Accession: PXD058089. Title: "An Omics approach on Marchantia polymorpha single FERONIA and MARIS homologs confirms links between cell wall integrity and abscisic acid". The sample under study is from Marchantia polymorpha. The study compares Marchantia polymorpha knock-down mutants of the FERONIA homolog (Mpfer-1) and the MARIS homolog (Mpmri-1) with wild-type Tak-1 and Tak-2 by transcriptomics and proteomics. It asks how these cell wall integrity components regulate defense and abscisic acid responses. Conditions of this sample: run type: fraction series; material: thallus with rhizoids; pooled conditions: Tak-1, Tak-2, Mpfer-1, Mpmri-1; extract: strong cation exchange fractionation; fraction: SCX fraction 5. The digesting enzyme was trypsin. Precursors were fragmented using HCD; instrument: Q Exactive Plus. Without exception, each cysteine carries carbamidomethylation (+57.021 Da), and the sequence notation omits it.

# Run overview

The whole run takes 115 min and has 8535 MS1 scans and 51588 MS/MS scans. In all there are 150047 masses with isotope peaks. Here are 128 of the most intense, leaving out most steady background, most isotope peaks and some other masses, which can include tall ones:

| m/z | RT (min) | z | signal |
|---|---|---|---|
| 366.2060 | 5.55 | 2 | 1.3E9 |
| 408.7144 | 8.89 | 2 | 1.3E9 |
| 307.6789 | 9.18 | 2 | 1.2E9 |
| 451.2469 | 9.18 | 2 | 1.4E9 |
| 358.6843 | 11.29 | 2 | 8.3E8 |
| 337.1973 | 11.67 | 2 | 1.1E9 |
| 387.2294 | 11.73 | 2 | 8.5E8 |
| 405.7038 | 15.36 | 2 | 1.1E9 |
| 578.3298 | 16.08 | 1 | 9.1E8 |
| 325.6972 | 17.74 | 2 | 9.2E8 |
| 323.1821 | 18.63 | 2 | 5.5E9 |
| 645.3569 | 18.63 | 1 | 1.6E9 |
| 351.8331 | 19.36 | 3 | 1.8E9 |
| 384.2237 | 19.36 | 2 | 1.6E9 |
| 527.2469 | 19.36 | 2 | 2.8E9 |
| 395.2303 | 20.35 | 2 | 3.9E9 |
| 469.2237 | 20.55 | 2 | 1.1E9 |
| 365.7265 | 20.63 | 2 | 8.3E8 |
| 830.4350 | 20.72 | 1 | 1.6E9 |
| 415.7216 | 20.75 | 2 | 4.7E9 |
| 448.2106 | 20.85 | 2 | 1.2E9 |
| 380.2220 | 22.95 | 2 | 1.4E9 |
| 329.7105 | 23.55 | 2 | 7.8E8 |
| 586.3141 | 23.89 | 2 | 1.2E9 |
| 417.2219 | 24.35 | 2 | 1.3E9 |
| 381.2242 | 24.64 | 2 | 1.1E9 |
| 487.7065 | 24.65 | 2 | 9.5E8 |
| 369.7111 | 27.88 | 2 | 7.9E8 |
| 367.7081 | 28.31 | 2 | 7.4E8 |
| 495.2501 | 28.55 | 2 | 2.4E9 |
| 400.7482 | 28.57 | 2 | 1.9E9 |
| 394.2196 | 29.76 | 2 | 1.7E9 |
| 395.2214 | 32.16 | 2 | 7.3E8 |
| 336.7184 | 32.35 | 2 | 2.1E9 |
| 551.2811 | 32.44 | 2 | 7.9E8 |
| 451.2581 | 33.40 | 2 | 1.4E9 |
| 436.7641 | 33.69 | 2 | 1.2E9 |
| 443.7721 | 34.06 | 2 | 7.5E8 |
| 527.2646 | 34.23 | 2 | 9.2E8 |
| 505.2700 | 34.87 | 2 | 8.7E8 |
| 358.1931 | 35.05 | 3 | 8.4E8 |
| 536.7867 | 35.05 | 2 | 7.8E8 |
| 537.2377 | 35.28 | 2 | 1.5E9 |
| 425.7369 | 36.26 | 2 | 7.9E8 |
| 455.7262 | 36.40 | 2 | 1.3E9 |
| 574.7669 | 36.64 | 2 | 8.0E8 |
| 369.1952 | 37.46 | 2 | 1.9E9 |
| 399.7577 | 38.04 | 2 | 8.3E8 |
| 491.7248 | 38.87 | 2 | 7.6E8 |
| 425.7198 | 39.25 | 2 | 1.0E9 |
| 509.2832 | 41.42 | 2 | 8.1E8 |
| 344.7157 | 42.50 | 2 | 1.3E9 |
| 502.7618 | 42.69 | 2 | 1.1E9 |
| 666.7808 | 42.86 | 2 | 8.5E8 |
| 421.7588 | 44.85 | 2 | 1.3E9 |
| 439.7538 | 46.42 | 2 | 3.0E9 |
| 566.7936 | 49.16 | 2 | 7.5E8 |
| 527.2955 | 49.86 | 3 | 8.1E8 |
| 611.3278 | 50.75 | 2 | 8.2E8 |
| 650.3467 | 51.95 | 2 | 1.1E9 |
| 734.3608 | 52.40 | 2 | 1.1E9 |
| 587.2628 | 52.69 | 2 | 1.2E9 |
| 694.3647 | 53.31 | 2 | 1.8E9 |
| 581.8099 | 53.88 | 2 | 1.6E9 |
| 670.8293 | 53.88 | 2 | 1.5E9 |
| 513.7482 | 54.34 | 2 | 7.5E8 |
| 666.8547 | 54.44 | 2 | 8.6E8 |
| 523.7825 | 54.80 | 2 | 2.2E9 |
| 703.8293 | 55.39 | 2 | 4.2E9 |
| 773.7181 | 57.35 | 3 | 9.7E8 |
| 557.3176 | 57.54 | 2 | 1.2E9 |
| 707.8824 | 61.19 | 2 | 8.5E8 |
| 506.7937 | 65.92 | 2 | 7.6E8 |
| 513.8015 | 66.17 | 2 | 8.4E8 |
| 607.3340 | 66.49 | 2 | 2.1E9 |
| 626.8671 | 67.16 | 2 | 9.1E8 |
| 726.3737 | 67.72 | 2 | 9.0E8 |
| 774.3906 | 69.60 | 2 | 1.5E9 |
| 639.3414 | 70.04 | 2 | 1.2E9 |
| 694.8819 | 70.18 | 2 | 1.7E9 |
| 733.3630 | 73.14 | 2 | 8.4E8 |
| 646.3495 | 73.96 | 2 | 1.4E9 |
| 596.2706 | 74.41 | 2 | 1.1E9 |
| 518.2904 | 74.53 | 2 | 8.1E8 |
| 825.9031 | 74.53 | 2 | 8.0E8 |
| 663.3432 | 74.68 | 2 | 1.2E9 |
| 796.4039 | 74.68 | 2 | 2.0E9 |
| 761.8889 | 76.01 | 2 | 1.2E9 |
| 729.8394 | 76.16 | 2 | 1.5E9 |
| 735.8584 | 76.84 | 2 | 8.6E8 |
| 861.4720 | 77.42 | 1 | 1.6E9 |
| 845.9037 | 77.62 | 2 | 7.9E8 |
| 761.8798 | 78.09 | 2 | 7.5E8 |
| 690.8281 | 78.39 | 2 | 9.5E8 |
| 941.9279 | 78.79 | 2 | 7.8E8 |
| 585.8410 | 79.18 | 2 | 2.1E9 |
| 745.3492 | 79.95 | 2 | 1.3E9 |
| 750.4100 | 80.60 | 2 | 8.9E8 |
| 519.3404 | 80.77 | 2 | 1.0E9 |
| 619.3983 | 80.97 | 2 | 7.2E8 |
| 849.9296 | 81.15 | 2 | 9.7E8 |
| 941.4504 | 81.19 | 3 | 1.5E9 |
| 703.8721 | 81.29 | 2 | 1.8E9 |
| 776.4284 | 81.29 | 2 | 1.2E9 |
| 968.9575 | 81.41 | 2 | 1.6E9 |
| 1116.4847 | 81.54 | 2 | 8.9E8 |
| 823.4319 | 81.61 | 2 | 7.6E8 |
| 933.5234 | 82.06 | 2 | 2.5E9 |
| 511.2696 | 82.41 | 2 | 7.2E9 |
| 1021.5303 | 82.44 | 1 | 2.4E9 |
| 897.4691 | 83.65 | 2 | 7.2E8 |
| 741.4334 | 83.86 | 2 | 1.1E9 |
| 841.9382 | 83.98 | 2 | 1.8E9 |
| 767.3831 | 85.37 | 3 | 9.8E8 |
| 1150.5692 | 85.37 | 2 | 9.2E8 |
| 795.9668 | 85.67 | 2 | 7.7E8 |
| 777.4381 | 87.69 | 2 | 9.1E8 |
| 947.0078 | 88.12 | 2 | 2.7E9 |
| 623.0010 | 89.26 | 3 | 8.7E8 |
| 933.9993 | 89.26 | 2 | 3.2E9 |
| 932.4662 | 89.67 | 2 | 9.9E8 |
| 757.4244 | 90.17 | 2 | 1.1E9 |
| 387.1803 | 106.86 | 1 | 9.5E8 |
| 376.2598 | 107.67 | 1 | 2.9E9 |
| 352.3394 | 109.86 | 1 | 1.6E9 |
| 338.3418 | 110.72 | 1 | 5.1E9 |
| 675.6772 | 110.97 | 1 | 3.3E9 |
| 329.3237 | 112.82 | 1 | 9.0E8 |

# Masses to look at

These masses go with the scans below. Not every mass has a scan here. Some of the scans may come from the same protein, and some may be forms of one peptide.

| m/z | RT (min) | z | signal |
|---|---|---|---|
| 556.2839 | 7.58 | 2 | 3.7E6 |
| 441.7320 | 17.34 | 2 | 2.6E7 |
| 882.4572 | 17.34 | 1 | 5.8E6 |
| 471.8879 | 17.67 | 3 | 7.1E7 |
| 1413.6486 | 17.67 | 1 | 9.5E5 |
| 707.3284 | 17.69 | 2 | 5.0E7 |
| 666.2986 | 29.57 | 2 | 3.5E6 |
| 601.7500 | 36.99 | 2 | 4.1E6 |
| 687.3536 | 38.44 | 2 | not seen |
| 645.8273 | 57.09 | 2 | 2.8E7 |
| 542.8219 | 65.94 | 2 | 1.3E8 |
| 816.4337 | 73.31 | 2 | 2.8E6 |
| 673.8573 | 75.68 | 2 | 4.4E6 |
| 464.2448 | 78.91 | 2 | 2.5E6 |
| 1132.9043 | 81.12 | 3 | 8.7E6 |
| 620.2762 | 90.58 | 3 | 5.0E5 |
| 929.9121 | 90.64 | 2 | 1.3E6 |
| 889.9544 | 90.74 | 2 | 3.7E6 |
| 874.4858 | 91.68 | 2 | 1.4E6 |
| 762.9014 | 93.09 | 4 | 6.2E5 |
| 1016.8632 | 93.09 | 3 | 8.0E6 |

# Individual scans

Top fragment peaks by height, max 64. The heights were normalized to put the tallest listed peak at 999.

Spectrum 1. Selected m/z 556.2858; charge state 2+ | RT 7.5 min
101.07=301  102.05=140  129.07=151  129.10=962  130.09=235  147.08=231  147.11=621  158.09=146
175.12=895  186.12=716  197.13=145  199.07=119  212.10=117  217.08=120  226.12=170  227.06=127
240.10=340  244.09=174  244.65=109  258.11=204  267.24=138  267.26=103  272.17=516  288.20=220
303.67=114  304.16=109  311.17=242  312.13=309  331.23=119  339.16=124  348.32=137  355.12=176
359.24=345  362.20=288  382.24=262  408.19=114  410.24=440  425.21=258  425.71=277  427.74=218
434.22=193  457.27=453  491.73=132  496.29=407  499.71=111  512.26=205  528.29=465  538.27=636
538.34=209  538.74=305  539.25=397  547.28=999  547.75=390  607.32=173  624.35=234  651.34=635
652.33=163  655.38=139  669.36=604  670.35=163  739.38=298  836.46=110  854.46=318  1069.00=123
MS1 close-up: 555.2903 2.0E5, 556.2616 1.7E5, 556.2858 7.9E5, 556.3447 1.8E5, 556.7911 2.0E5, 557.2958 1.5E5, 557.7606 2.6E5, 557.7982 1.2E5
Peaks accounted for: nothing assigned
Interpretation: no reliable match

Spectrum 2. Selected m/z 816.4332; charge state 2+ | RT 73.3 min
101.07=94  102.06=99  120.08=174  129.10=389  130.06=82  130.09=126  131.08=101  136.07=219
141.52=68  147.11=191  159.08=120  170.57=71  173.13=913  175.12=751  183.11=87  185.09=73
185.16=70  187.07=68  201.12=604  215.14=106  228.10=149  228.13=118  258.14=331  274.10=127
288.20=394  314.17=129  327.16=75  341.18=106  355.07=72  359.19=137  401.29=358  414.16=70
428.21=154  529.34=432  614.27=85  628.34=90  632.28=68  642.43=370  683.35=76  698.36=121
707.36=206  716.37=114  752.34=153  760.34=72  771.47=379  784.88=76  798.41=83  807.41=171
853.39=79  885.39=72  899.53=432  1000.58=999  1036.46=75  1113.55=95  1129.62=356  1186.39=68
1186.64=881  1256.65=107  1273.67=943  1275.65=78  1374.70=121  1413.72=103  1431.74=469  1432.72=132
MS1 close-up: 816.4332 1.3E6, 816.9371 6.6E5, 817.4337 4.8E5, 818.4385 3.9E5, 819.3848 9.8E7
Peaks accounted for: 175.12 -> y1; 288.20 -> y2; 401.29 -> y3; 529.34 -> y4; 642.43 -> y5; 771.47 -> y6; 899.53 -> y7; 1000.58 -> y8; 1129.62 -> y9; 1186.64 -> y10; 1273.67 -> y11; 1431.74 -> y13; 716.37 -> y13(2+); 201.12 -> b2; 258.14 -> b3; 359.19 -> b4; 1256.65 -> y11-NH3; 628.34 -> y11-H2O(2+); 1413.72 -> y13-H2O; 707.36 -> y13-H2O(2+); 183.11 -> b2-H2O; 341.18 -> b4-H2O; 428.21 -> b5-H2O; 614.27 -> b7-H2O; 173.13 -> a2; 131.08 -> internal GT-CO; 159.08 -> internal GT; 187.07 -> internal GE; 274.10 -> internal SGE; 101.07 -> imm Q; 102.06 -> imm E
Interpretation: SLGTSGETQELQIIR
Certainty: high

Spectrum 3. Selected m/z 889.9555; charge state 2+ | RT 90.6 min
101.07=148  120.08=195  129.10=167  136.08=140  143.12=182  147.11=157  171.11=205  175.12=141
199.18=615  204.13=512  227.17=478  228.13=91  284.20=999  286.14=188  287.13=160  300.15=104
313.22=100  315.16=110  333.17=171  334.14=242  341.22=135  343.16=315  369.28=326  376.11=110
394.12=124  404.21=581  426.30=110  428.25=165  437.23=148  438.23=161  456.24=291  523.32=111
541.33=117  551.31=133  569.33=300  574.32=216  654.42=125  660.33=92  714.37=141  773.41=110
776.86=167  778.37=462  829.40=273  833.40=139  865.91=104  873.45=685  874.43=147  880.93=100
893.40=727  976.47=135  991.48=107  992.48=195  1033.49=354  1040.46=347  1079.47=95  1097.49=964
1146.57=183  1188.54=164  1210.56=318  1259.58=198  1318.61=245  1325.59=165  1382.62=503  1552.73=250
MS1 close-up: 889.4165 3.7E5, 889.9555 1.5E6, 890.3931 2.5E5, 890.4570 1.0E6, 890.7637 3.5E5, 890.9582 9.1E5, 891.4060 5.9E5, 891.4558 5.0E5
Peaks accounted for: 147.11 -> y1; 204.13 -> y2; 333.17 -> y3; 404.21 -> y4; 574.32 -> y6; 778.37 -> y8; 893.40 -> y9; 1040.46 -> y10; 1097.49 -> y11; 1210.56 -> y12; 1325.59 -> y13; 1382.62 -> y14; 1552.73 -> y16; 776.86 -> y16(2+); 833.40 -> y17(2+); 227.17 -> b2; 284.20 -> b3; 569.33 -> b6; 129.10 -> y1-H2O; 315.16 -> y3-H2O; 714.37 -> y8-CH4SO; 829.40 -> y9-CH4SO; 976.47 -> y10-CH4SO; 1033.49 -> y11-CH4SO; 1079.47 -> y11-H2O; 1146.57 -> y12-CH4SO; 1318.61 -> y14-CH4SO; 551.31 -> b6-H2O; 1188.54 -> b12-NH3; 199.18 -> a2; 541.33 -> a6; 880.93 -> precursor-H2O(2+); 143.12 -> internal LG-CO; 171.11 -> internal LG; 228.13 -> internal GLG; 286.14 -> internal LGD; 341.22 -> internal LGLG; 343.16 -> internal GLGD; 120.08 -> imm F
Interpretation: ILGLGDLGFN(deam)GM(ox)GIAEGK
Certainty: high

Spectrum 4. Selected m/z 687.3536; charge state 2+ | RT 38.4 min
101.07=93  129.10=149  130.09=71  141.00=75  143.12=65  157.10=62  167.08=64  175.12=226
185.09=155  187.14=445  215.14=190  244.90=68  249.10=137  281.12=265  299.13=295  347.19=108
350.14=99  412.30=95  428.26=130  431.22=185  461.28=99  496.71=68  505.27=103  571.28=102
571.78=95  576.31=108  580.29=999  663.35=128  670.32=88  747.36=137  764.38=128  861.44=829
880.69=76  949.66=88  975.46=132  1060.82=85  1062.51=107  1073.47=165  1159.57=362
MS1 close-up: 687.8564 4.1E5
Peaks accounted for: 175.12 -> y1; 505.27 -> y5; 576.31 -> y6; 663.35 -> y7; 764.38 -> y8; 861.44 -> y9; 431.22 -> y9(2+); 1062.51 -> y11; 1159.57 -> y12; 580.29 -> y12(2+); 215.14 -> b2; 747.36 -> y8-NH3; 571.28 -> y12-H2O(2+); 571.78 -> y12-NH3(2+); 187.14 -> a2; 157.10 -> internal PS-CO; 167.08 -> internal PS-H2O; 185.09 -> internal PS; 281.12 -> internal PSN-H2O; 299.13 -> internal PSN
Interpretation: TLPSNPTSAAATSR
Certainty: high

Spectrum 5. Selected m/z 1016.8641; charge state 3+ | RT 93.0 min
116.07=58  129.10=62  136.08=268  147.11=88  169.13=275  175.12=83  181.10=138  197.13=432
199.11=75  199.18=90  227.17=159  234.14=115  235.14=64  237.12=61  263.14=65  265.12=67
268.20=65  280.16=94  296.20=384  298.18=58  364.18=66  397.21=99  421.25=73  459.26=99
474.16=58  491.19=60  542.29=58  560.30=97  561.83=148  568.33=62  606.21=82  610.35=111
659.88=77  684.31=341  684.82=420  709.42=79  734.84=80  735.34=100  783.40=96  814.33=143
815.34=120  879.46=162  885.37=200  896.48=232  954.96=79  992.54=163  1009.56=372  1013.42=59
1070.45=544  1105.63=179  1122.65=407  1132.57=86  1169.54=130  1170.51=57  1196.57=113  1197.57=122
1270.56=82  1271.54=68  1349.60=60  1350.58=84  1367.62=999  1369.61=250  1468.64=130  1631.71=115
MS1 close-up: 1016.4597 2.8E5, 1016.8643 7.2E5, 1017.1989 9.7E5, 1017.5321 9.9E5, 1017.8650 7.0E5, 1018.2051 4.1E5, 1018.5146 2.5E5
Peaks accounted for: 147.11 -> y1; 234.14 -> y2; 397.21 -> y3; 199.11 -> y3(2+); 814.33 -> y6; 885.37 -> y7; 1013.42 -> y8; 1070.45 -> y9; 1270.56 -> y11; 1367.62 -> y12; 684.31 -> y12(2+); 734.84 -> y13(2+); 227.17 -> b2; 896.48 -> b8; 1009.56 -> b9; 1122.65 -> b10; 129.10 -> y1-H2O; 1349.60 -> y12-H2O; 1350.58 -> y12-NH3; 954.96 -> y17-H2O(2+); 1132.57 -> y20-H2O(2+); 879.46 -> b8-NH3; 992.54 -> b9-NH3; 1105.63 -> b10-NH3; 199.18 -> a2; 169.13 -> internal PV-CO; 197.13 -> internal PV; 235.14 -> internal VY-CO; 237.12 -> internal YT-CO; 263.14 -> internal VY; 265.12 -> internal YT; 280.16 -> internal PTV-H2O; 296.20 -> internal PVV; 298.18 -> internal PTV; 364.18 -> internal VYT; 459.26 -> internal PVVY; 560.30 -> internal PVVYT; 136.08 -> imm Y; 684.82 -> y12(2+)+i; 735.34 -> y13(2+)+i
Interpretation: LLINNAQELLPVVYTPTVGQACQEYSK
Certainty: high

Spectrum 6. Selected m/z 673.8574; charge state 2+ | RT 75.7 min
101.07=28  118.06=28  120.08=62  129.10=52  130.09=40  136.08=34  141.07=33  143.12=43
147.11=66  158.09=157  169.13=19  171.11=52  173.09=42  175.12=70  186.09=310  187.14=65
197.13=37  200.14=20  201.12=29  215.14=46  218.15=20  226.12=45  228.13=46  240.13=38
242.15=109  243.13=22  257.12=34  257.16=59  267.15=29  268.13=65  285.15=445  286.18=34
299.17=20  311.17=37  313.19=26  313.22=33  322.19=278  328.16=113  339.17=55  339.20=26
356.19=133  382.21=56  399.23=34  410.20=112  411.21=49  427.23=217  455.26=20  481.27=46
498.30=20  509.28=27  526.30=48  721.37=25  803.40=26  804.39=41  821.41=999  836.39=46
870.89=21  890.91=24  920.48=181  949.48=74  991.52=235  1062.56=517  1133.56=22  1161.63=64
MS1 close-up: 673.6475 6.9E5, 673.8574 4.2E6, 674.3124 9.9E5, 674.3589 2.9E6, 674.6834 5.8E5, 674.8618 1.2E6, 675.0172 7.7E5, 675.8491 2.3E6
Peaks accounted for: 175.12 -> y1; 322.19 -> y2; 821.41 -> y7; 411.21 -> y7(2+); 920.48 -> y8; 991.52 -> y9; 1062.56 -> y10; 1161.63 -> y11; 186.09 -> b2; 285.15 -> b3; 356.19 -> b4; 427.23 -> b5; 526.30 -> b6; 803.40 -> y7-H2O; 804.39 -> y7-NH3; 267.15 -> b3-H2O; 268.13 -> b3-NH3; 339.17 -> b4-NH3; 410.20 -> b5-NH3; 509.28 -> b6-NH3; 158.09 -> a2; 257.16 -> a3; 498.30 -> a6; 143.12 -> internal AV-CO; 169.13 -> internal VP-CO; 171.11 -> internal AV; 197.13 -> internal VP; 201.12 -> internal SL; 242.15 -> internal AVA; 313.19 -> internal AVAA; 339.20 -> internal AAVP; 120.08 -> imm F
Interpretation: NAVAAVPSSLDFR
Certainty: high

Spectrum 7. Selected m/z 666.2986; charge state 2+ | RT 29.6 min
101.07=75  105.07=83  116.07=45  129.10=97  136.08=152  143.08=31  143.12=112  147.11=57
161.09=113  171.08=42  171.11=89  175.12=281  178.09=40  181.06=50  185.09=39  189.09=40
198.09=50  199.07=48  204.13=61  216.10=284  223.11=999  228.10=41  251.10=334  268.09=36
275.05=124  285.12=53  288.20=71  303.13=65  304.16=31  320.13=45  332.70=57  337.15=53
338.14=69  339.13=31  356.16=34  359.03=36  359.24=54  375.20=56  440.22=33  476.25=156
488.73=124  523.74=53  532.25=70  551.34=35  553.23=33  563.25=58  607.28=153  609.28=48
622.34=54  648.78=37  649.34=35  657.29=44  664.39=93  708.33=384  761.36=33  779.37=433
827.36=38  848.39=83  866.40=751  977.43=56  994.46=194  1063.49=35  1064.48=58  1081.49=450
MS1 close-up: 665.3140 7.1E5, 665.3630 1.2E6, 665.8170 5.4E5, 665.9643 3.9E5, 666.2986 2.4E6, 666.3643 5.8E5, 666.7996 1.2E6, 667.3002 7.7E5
Peaks accounted for: 175.12 -> y1; 304.16 -> y2; 375.20 -> y3; 476.25 -> y4; 607.28 -> y5; 708.33 -> y6; 779.37 -> y7; 866.40 -> y8; 994.46 -> y9; 1081.49 -> y10; 251.10 -> b2; 338.14 -> b3; 553.23 -> b5; 761.36 -> y7-H2O; 848.39 -> y8-H2O; 977.43 -> y9-NH3; 488.73 -> y9-H2O(2+); 1063.49 -> y10-H2O; 532.25 -> y10-H2O(2+); 320.13 -> b3-H2O; 223.11 -> a2; 657.29 -> precursor-H2O(2+); 198.09 -> internal SQ-H2O; 216.10 -> internal SQ; 285.12 -> internal SQS-H2O; 303.13 -> internal SQS; 101.07 -> imm Q; 136.08 -> imm Y
Interpretation: SYSQSATMTAER
Certainty: high

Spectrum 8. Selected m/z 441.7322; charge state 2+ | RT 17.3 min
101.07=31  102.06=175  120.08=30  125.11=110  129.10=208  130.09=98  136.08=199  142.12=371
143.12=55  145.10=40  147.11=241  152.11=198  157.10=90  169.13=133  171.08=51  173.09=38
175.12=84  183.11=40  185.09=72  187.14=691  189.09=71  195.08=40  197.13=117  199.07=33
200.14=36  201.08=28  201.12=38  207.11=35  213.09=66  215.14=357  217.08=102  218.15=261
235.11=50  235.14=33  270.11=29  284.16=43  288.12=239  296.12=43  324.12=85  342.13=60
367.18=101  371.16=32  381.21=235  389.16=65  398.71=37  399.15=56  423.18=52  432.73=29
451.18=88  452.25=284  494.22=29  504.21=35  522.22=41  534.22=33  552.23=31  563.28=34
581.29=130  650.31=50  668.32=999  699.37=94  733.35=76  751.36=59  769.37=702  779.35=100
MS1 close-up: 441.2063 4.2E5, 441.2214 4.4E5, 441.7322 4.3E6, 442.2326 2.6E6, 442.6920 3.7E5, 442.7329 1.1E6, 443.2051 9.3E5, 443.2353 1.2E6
Peaks accounted for: 147.11 -> y1; 218.15 -> y2; 381.21 -> y3; 452.25 -> y4; 581.29 -> y5; 668.32 -> y6; 769.37 -> y7; 215.14 -> b2; 129.10 -> y1-H2O; 130.09 -> y1-NH3; 200.14 -> y2-H2O; 201.12 -> y2-NH3; 563.28 -> y5-H2O; 650.31 -> y6-H2O; 751.36 -> y7-H2O; 197.13 -> b2-H2O; 284.16 -> b3-H2O; 187.14 -> a2; 432.73 -> precursor-H2O(2+); 171.08 -> internal TS-H2O; 173.09 -> internal EA-CO; 189.09 -> internal TS; 199.07 -> internal SE-H2O; 201.08 -> internal EA; 207.11 -> internal AY-CO; 217.08 -> internal SE; 235.11 -> internal AY; 270.11 -> internal SEA-H2O; 288.12 -> internal SEA; 389.16 -> internal TSEA; 451.18 -> internal SEAY; 102.06 -> imm E; 136.08 -> imm Y
Interpretation: LTSEAYAK
Certainty: high

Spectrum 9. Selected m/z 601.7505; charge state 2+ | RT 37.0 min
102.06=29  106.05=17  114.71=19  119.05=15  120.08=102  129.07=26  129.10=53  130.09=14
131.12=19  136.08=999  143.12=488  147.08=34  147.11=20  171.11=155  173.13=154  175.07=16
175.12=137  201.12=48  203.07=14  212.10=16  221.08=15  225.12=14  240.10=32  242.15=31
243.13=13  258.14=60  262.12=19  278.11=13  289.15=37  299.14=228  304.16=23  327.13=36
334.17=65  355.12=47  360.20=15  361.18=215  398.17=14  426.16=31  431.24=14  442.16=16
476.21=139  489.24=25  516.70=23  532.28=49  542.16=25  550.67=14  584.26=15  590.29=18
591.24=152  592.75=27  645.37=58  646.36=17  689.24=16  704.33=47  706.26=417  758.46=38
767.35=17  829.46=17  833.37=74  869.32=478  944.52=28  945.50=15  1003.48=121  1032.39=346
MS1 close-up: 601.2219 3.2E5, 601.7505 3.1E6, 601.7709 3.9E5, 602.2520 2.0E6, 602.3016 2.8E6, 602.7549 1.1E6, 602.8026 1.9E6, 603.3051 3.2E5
Peaks accounted for: 175.12 -> y1; 304.16 -> y2; 361.18 -> y3; 476.21 -> y4; 591.24 -> y5; 706.26 -> y6; 869.32 -> y7; 1032.39 -> y8; 516.70 -> y8(2+); 171.11 -> b2; 334.17 -> b3; 689.24 -> y6-NH3; 426.16 -> y7-H2O(2+); 143.12 -> a2; 592.75 -> precursor-H2O(2+); 299.14 -> internal YY-CO; 327.13 -> internal YY; 442.16 -> internal YYD; 102.06 -> imm E; 136.08 -> imm Y
Interpretation: GIYYDDDGER
Certainty: high

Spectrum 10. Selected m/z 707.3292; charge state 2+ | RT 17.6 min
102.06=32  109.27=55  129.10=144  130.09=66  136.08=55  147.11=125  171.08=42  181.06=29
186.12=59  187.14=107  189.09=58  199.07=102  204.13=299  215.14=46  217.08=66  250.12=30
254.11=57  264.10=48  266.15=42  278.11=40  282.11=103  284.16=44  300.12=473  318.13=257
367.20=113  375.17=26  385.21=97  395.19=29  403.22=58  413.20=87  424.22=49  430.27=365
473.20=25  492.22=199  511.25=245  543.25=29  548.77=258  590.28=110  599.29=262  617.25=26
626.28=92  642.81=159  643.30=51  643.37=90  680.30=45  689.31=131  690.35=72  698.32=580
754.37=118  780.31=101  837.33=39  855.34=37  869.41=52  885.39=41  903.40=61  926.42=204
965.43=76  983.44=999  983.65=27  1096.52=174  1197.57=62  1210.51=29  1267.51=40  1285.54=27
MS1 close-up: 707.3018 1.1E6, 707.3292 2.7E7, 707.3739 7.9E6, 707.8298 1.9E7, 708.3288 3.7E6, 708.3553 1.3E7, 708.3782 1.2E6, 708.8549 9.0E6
Peaks accounted for: 147.11 -> y1; 204.13 -> y2; 367.20 -> y3; 424.22 -> y4; 511.25 -> y5; 626.28 -> y6; 754.37 -> y7; 926.42 -> y9; 983.44 -> y10; 492.22 -> y10(2+); 1096.52 -> y11; 548.77 -> y11(2+); 1197.57 -> y12; 599.29 -> y12(2+); 642.81 -> y13(2+); 217.08 -> b2; 318.13 -> b3; 903.40 -> b9; 129.10 -> y1-H2O; 130.09 -> y1-NH3; 186.12 -> y2-H2O; 965.43 -> y10-H2O; 590.28 -> y12-H2O(2+); 199.07 -> b2-H2O; 300.12 -> b3-H2O; 413.20 -> b4-H2O; 885.39 -> b9-H2O; 102.06 -> a1; 189.09 -> a2; 698.32 -> precursor-H2O(2+); 187.14 -> internal TI-CO; 215.14 -> internal TI; 278.11 -> internal GYG; 136.08 -> imm Y
Interpretation: ESTIGGDKDSGYGK
Certainty: high

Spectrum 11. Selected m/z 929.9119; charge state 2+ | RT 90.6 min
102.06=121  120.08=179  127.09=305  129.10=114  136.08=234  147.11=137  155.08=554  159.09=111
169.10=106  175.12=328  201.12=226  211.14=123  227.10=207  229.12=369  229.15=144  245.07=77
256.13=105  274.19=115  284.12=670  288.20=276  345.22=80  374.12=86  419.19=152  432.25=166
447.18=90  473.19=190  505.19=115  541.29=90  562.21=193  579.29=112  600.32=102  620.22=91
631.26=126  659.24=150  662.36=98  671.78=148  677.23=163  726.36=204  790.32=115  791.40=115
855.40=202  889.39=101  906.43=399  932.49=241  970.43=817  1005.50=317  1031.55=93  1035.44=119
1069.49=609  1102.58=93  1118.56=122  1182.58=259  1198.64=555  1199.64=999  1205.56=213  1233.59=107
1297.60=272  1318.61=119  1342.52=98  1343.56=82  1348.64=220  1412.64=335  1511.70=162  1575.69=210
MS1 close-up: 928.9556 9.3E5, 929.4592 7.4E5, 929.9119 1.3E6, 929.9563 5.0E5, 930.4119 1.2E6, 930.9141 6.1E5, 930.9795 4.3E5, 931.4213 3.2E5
Peaks accounted for: 175.12 -> y1; 274.19 -> y2; 345.22 -> y3; 432.25 -> y4; 579.29 -> y5; 726.36 -> y6; 855.40 -> y7; 970.43 -> y8; 1069.49 -> y9; 1182.58 -> y10; 1297.60 -> y11; 1412.64 -> y12; 1575.69 -> y13; 155.08 -> b2; 284.12 -> b3; 447.18 -> b4; 562.21 -> b5; 790.32 -> b7; 889.39 -> b8; 662.36 -> y6-CH4SO; 791.40 -> y7-CH4SO; 906.43 -> y8-CH4SO; 1005.50 -> y9-CH4SO; 1348.64 -> y12-CH4SO; 1511.70 -> y13-CH4SO; 127.09 -> a2; 256.13 -> a3; 419.19 -> a4; 201.12 -> internal DL-CO; 227.10 -> internal PE; 229.12 -> internal DL; 245.07 -> internal DE; 505.19 -> internal PEYD; 620.22 -> internal PEYDD; 102.06 -> imm E; 120.08 -> imm F; 136.08 -> imm Y
Interpretation: GPEYDDLVDEFM(ox)SAVR
Certainty: high

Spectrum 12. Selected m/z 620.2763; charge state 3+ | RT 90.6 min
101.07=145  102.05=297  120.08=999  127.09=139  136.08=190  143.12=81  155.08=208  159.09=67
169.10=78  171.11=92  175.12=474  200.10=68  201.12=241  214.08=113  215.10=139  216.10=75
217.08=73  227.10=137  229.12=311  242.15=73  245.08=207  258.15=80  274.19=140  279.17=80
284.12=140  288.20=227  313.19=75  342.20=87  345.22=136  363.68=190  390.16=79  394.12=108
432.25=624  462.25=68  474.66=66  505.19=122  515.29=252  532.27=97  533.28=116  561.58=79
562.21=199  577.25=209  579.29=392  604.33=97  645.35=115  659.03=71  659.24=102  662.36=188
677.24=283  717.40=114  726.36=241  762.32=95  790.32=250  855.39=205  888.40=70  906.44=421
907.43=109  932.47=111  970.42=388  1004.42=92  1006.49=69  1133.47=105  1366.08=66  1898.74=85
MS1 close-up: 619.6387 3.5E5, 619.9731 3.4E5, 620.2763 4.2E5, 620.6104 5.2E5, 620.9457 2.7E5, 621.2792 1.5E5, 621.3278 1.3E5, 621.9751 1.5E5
The same neutral mass as scan 11, at another charge and at about the same time. Recurring here: scan 11's y1, y2, y3, y4, y5, y6, y7 and y8.
Peaks accounted for: 175.12 -> y1; 274.19 -> y2; 345.22 -> y3; 432.25 -> y4; 579.29 -> y5; 726.36 -> y6; 363.68 -> y6(2+); 855.39 -> y7; 970.42 -> y8; 155.08 -> b2; 284.12 -> b3; 562.21 -> b5; 677.24 -> b6; 790.32 -> b7; 1004.42 -> b9; 1133.47 -> b10; 515.29 -> y5-CH4SO; 662.36 -> y6-CH4SO; 127.09 -> a2; 762.32 -> a7; 143.12 -> internal AV-CO; 171.11 -> internal AV; 201.12 -> internal DL-CO; 215.10 -> internal VD; 217.08 -> internal DE-CO; 227.10 -> internal PE; 229.12 -> internal DL; 245.08 -> internal DE; 390.16 -> internal PEY; 394.12 -> internal YDD; 505.19 -> internal PEYD; 102.05 -> imm E; 120.08 -> imm F; 136.08 -> imm Y
Interpretation: GPEYDDLVDEFM(ox)SAVR
Certainty: high

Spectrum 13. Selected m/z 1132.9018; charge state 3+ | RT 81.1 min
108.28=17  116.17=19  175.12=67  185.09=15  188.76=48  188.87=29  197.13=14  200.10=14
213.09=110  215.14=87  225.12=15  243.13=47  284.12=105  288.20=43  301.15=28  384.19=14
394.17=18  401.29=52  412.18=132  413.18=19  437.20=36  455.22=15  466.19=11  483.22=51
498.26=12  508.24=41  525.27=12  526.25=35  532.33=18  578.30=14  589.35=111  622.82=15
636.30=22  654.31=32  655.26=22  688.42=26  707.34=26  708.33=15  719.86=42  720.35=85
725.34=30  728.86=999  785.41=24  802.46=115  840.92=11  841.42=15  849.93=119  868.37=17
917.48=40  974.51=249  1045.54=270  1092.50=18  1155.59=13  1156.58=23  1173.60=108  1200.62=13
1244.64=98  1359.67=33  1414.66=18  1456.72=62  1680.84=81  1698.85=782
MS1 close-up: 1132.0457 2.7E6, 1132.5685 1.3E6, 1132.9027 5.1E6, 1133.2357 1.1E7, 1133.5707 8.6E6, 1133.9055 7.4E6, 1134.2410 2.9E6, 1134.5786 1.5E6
Peaks accounted for: nothing assigned
Interpretation: not identified

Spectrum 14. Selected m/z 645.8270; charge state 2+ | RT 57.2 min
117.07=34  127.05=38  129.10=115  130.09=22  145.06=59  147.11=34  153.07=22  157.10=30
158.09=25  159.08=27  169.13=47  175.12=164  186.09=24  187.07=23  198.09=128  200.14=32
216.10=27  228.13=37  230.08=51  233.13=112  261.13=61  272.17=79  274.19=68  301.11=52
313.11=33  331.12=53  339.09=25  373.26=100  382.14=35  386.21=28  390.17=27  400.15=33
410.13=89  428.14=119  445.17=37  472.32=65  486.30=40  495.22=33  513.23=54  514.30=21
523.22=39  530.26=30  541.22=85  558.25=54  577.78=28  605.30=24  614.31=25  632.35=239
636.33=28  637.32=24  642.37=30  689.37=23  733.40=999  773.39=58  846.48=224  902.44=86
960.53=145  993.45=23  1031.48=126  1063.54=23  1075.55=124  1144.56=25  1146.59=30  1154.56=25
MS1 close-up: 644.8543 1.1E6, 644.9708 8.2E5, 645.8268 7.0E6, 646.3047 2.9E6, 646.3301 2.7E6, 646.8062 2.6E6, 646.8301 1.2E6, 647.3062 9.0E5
Peaks accounted for: 175.12 -> y1; 274.19 -> y2; 373.26 -> y3; 472.32 -> y4; 632.35 -> y5; 733.40 -> y6; 846.48 -> y7; 960.53 -> y8; 1075.55 -> y9; 1146.59 -> y10; 145.06 -> b2; 216.10 -> b3; 331.12 -> b4; 445.17 -> b5; 558.25 -> b6; 158.09 -> y1-NH3; 127.05 -> b2-H2O; 198.09 -> b3-H2O; 313.11 -> b4-H2O; 428.14 -> b5-NH3; 541.22 -> b6-NH3; 117.07 -> a2; 530.26 -> a6; 637.32 -> precursor-NH3(2+); 159.08 -> internal SA; 187.07 -> internal AD; 200.14 -> internal NI-CO; 228.13 -> internal NI; 230.08 -> internal DN; 301.11 -> internal ADN
Interpretation: GSADNITCVVVR
Certainty: high
Probably co-isolated: M(ox)LEEMQEIPR, charge 2, m/z 646.30; its peaks: 261.13 -> b2; 272.17 -> y2; 390.17 -> b3; 773.39 -> y6; 902.44 -> y7; 1031.48 -> y8; 1144.56 -> y9

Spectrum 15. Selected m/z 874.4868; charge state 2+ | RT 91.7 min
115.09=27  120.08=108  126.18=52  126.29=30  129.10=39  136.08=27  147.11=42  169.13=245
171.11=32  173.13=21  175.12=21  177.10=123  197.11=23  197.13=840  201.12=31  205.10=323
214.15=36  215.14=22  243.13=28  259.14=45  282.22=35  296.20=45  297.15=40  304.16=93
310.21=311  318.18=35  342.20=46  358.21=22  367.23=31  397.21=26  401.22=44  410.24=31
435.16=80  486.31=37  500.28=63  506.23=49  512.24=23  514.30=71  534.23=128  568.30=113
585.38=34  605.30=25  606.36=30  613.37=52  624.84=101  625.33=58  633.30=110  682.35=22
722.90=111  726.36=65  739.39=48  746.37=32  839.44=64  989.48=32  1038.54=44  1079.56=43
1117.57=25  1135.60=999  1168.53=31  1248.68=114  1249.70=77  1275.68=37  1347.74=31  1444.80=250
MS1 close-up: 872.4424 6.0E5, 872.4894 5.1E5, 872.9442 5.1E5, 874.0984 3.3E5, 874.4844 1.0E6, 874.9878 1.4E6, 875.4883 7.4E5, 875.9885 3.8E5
Peaks accounted for: 147.11 -> y1; 397.21 -> y3; 512.24 -> y4; 726.36 -> y6; 839.44 -> y7; 1038.54 -> y9; 1135.60 -> y10; 568.30 -> y10(2+); 1248.68 -> y11; 624.84 -> y11(2+); 1347.74 -> y12; 1444.80 -> y13; 722.90 -> y13(2+); 205.10 -> b2; 304.16 -> b3; 401.22 -> b4; 500.28 -> b5; 613.37 -> b6; 129.10 -> y1-H2O; 177.10 -> a2; 585.38 -> a6; 169.13 -> internal VP-CO; 197.13 -> internal VP; 215.14 -> internal LT; 296.20 -> internal VPV; 297.15 -> internal PAQ; 310.21 -> internal PVI; 410.24 -> internal IPAQ; 606.36 -> internal PVIPAQ; 120.08 -> imm F; 136.08 -> imm Y
Interpretation: GFVPVIPAQLTLDYSK
Certainty: high

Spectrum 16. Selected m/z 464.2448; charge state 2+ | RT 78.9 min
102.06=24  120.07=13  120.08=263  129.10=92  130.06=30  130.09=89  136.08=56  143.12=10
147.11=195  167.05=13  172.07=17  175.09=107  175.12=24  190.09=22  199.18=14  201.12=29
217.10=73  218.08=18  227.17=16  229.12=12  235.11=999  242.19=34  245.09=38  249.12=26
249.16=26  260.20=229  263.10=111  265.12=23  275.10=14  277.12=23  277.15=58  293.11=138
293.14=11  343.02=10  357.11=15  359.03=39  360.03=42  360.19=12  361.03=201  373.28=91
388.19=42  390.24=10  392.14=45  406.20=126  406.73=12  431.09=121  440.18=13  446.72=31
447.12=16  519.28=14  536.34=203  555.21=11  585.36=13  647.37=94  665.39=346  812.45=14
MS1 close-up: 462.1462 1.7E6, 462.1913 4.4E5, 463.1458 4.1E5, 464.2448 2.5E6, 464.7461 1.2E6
Peaks accounted for: 147.11 -> y1; 260.20 -> y2; 373.28 -> y3; 536.34 -> y4; 665.39 -> y5; 812.45 -> y6; 406.73 -> y6(2+); 263.10 -> b2; 392.14 -> b3; 555.21 -> b4; 129.10 -> y1-H2O; 130.09 -> y1-NH3; 242.19 -> y2-H2O; 647.37 -> y5-H2O; 245.09 -> b2-H2O; 235.11 -> a2; 199.18 -> internal LL-CO; 227.17 -> internal LL; 249.12 -> internal FE-CO; 249.16 -> internal YL-CO; 265.12 -> internal EY-CO; 275.10 -> internal EY-H2O; 277.12 -> internal FE; 277.15 -> internal YL; 293.11 -> internal EY; 388.19 -> internal EYL-H2O; 390.24 -> internal YLL; 406.20 -> internal EYL; 440.18 -> internal FEY; 519.28 -> internal EYLL; 102.06 -> imm E; 120.08 -> imm F; 136.08 -> imm Y
Interpretation: DFEYLLK
Certainty: high

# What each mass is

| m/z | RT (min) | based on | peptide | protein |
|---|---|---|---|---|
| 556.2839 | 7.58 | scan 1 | unassigned | - |
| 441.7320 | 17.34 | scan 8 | LTSEAYAK | protein-serine/threonine phosphatase (A0AAF6B506) |
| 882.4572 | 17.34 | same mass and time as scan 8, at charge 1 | LTSEAYAK | protein-serine/threonine phosphatase (A0AAF6B506) |
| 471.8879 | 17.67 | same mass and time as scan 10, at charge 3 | ESTIGGDKDSGYGK | protein-serine/threonine phosphatase (A0AAF6B506) |
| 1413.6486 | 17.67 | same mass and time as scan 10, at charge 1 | ESTIGGDKDSGYGK | protein-serine/threonine phosphatase (A0AAF6B506) |
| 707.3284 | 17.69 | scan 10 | ESTIGGDKDSGYGK | protein-serine/threonine phosphatase (A0AAF6B506) |
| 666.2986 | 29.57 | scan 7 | SYSQSATMTAER | DNA/RNA-binding domain-containing protein (A0A176W884) |
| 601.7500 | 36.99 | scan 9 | GIYYDDDGER | DNA/RNA-binding domain-containing protein (A0A176W884) |
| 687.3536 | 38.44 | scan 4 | TLPSNPTSAAATSR | DNA/RNA-binding domain-containing protein (A0A176W884) |
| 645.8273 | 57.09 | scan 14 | GSADNITCVVVR | protein-serine/threonine phosphatase (A0AAF6B506) |
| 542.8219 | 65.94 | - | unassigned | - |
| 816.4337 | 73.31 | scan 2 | SLGTSGETQELQIIR | Suppressor of forked domain-containing protein (A0A176VF68) |
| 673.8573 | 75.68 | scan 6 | NAVAAVPSSLDFR | Suppressor of forked domain-containing protein (A0A176VF68) |
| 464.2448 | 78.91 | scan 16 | DFEYLLK | Suppressor of forked domain-containing protein (A0A176VF68) |
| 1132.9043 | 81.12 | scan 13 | unassigned | - |
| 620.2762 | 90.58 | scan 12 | GPEYDDLVDEFM(ox)SAVR | Malic enzyme (A0AAF6C0Q8) |
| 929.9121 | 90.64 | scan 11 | GPEYDDLVDEFM(ox)SAVR | Malic enzyme (A0AAF6C0Q8) |
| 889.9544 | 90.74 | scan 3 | ILGLGDLGFN(deam)GM(ox)GIAEGK | Malic enzyme (A0AAF6C0Q8) |
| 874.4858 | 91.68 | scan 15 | GFVPVIPAQLTLDYSK | DNA/RNA-binding domain-containing protein (A0A176W884) |
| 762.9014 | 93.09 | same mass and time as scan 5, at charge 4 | LLINNAQELLPVVYTPTVGQACQEYSK | Malic enzyme (A0AAF6C0Q8) |
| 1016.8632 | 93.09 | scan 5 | LLINNAQELLPVVYTPTVGQACQEYSK | Malic enzyme (A0AAF6C0Q8) |

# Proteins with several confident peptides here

- Scans 2, 6 and 16: 3 peptides of Suppressor of forked domain-containing protein (AXG93_2376s1050, A0A176VF68). These scans cover residues 39-45, 270-282 and 583-597 of its 655 residues.
- Scans 3, 5, 11 and 12: 3 peptides of Malic enzyme (Mp_7g17310, A0AAF6C0Q8). These scans cover residues 37-63, 105-122 and 167-182 of its 1019 residues.
- Scans 4, 7, 9 and 15: 4 peptides of DNA/RNA-binding domain-containing protein (AXG93_1335s1060, A0A176W884). These scans cover residues 2-15, 554-569, 606-615 and 981-992 of its 1259 residues.
- Scans 8, 10 and 14: 3 peptides of protein-serine/threonine phosphatase (Mp_4g00910, A0AAF6B506). These scans cover residues 13-26 and 259-278 of its 287 residues.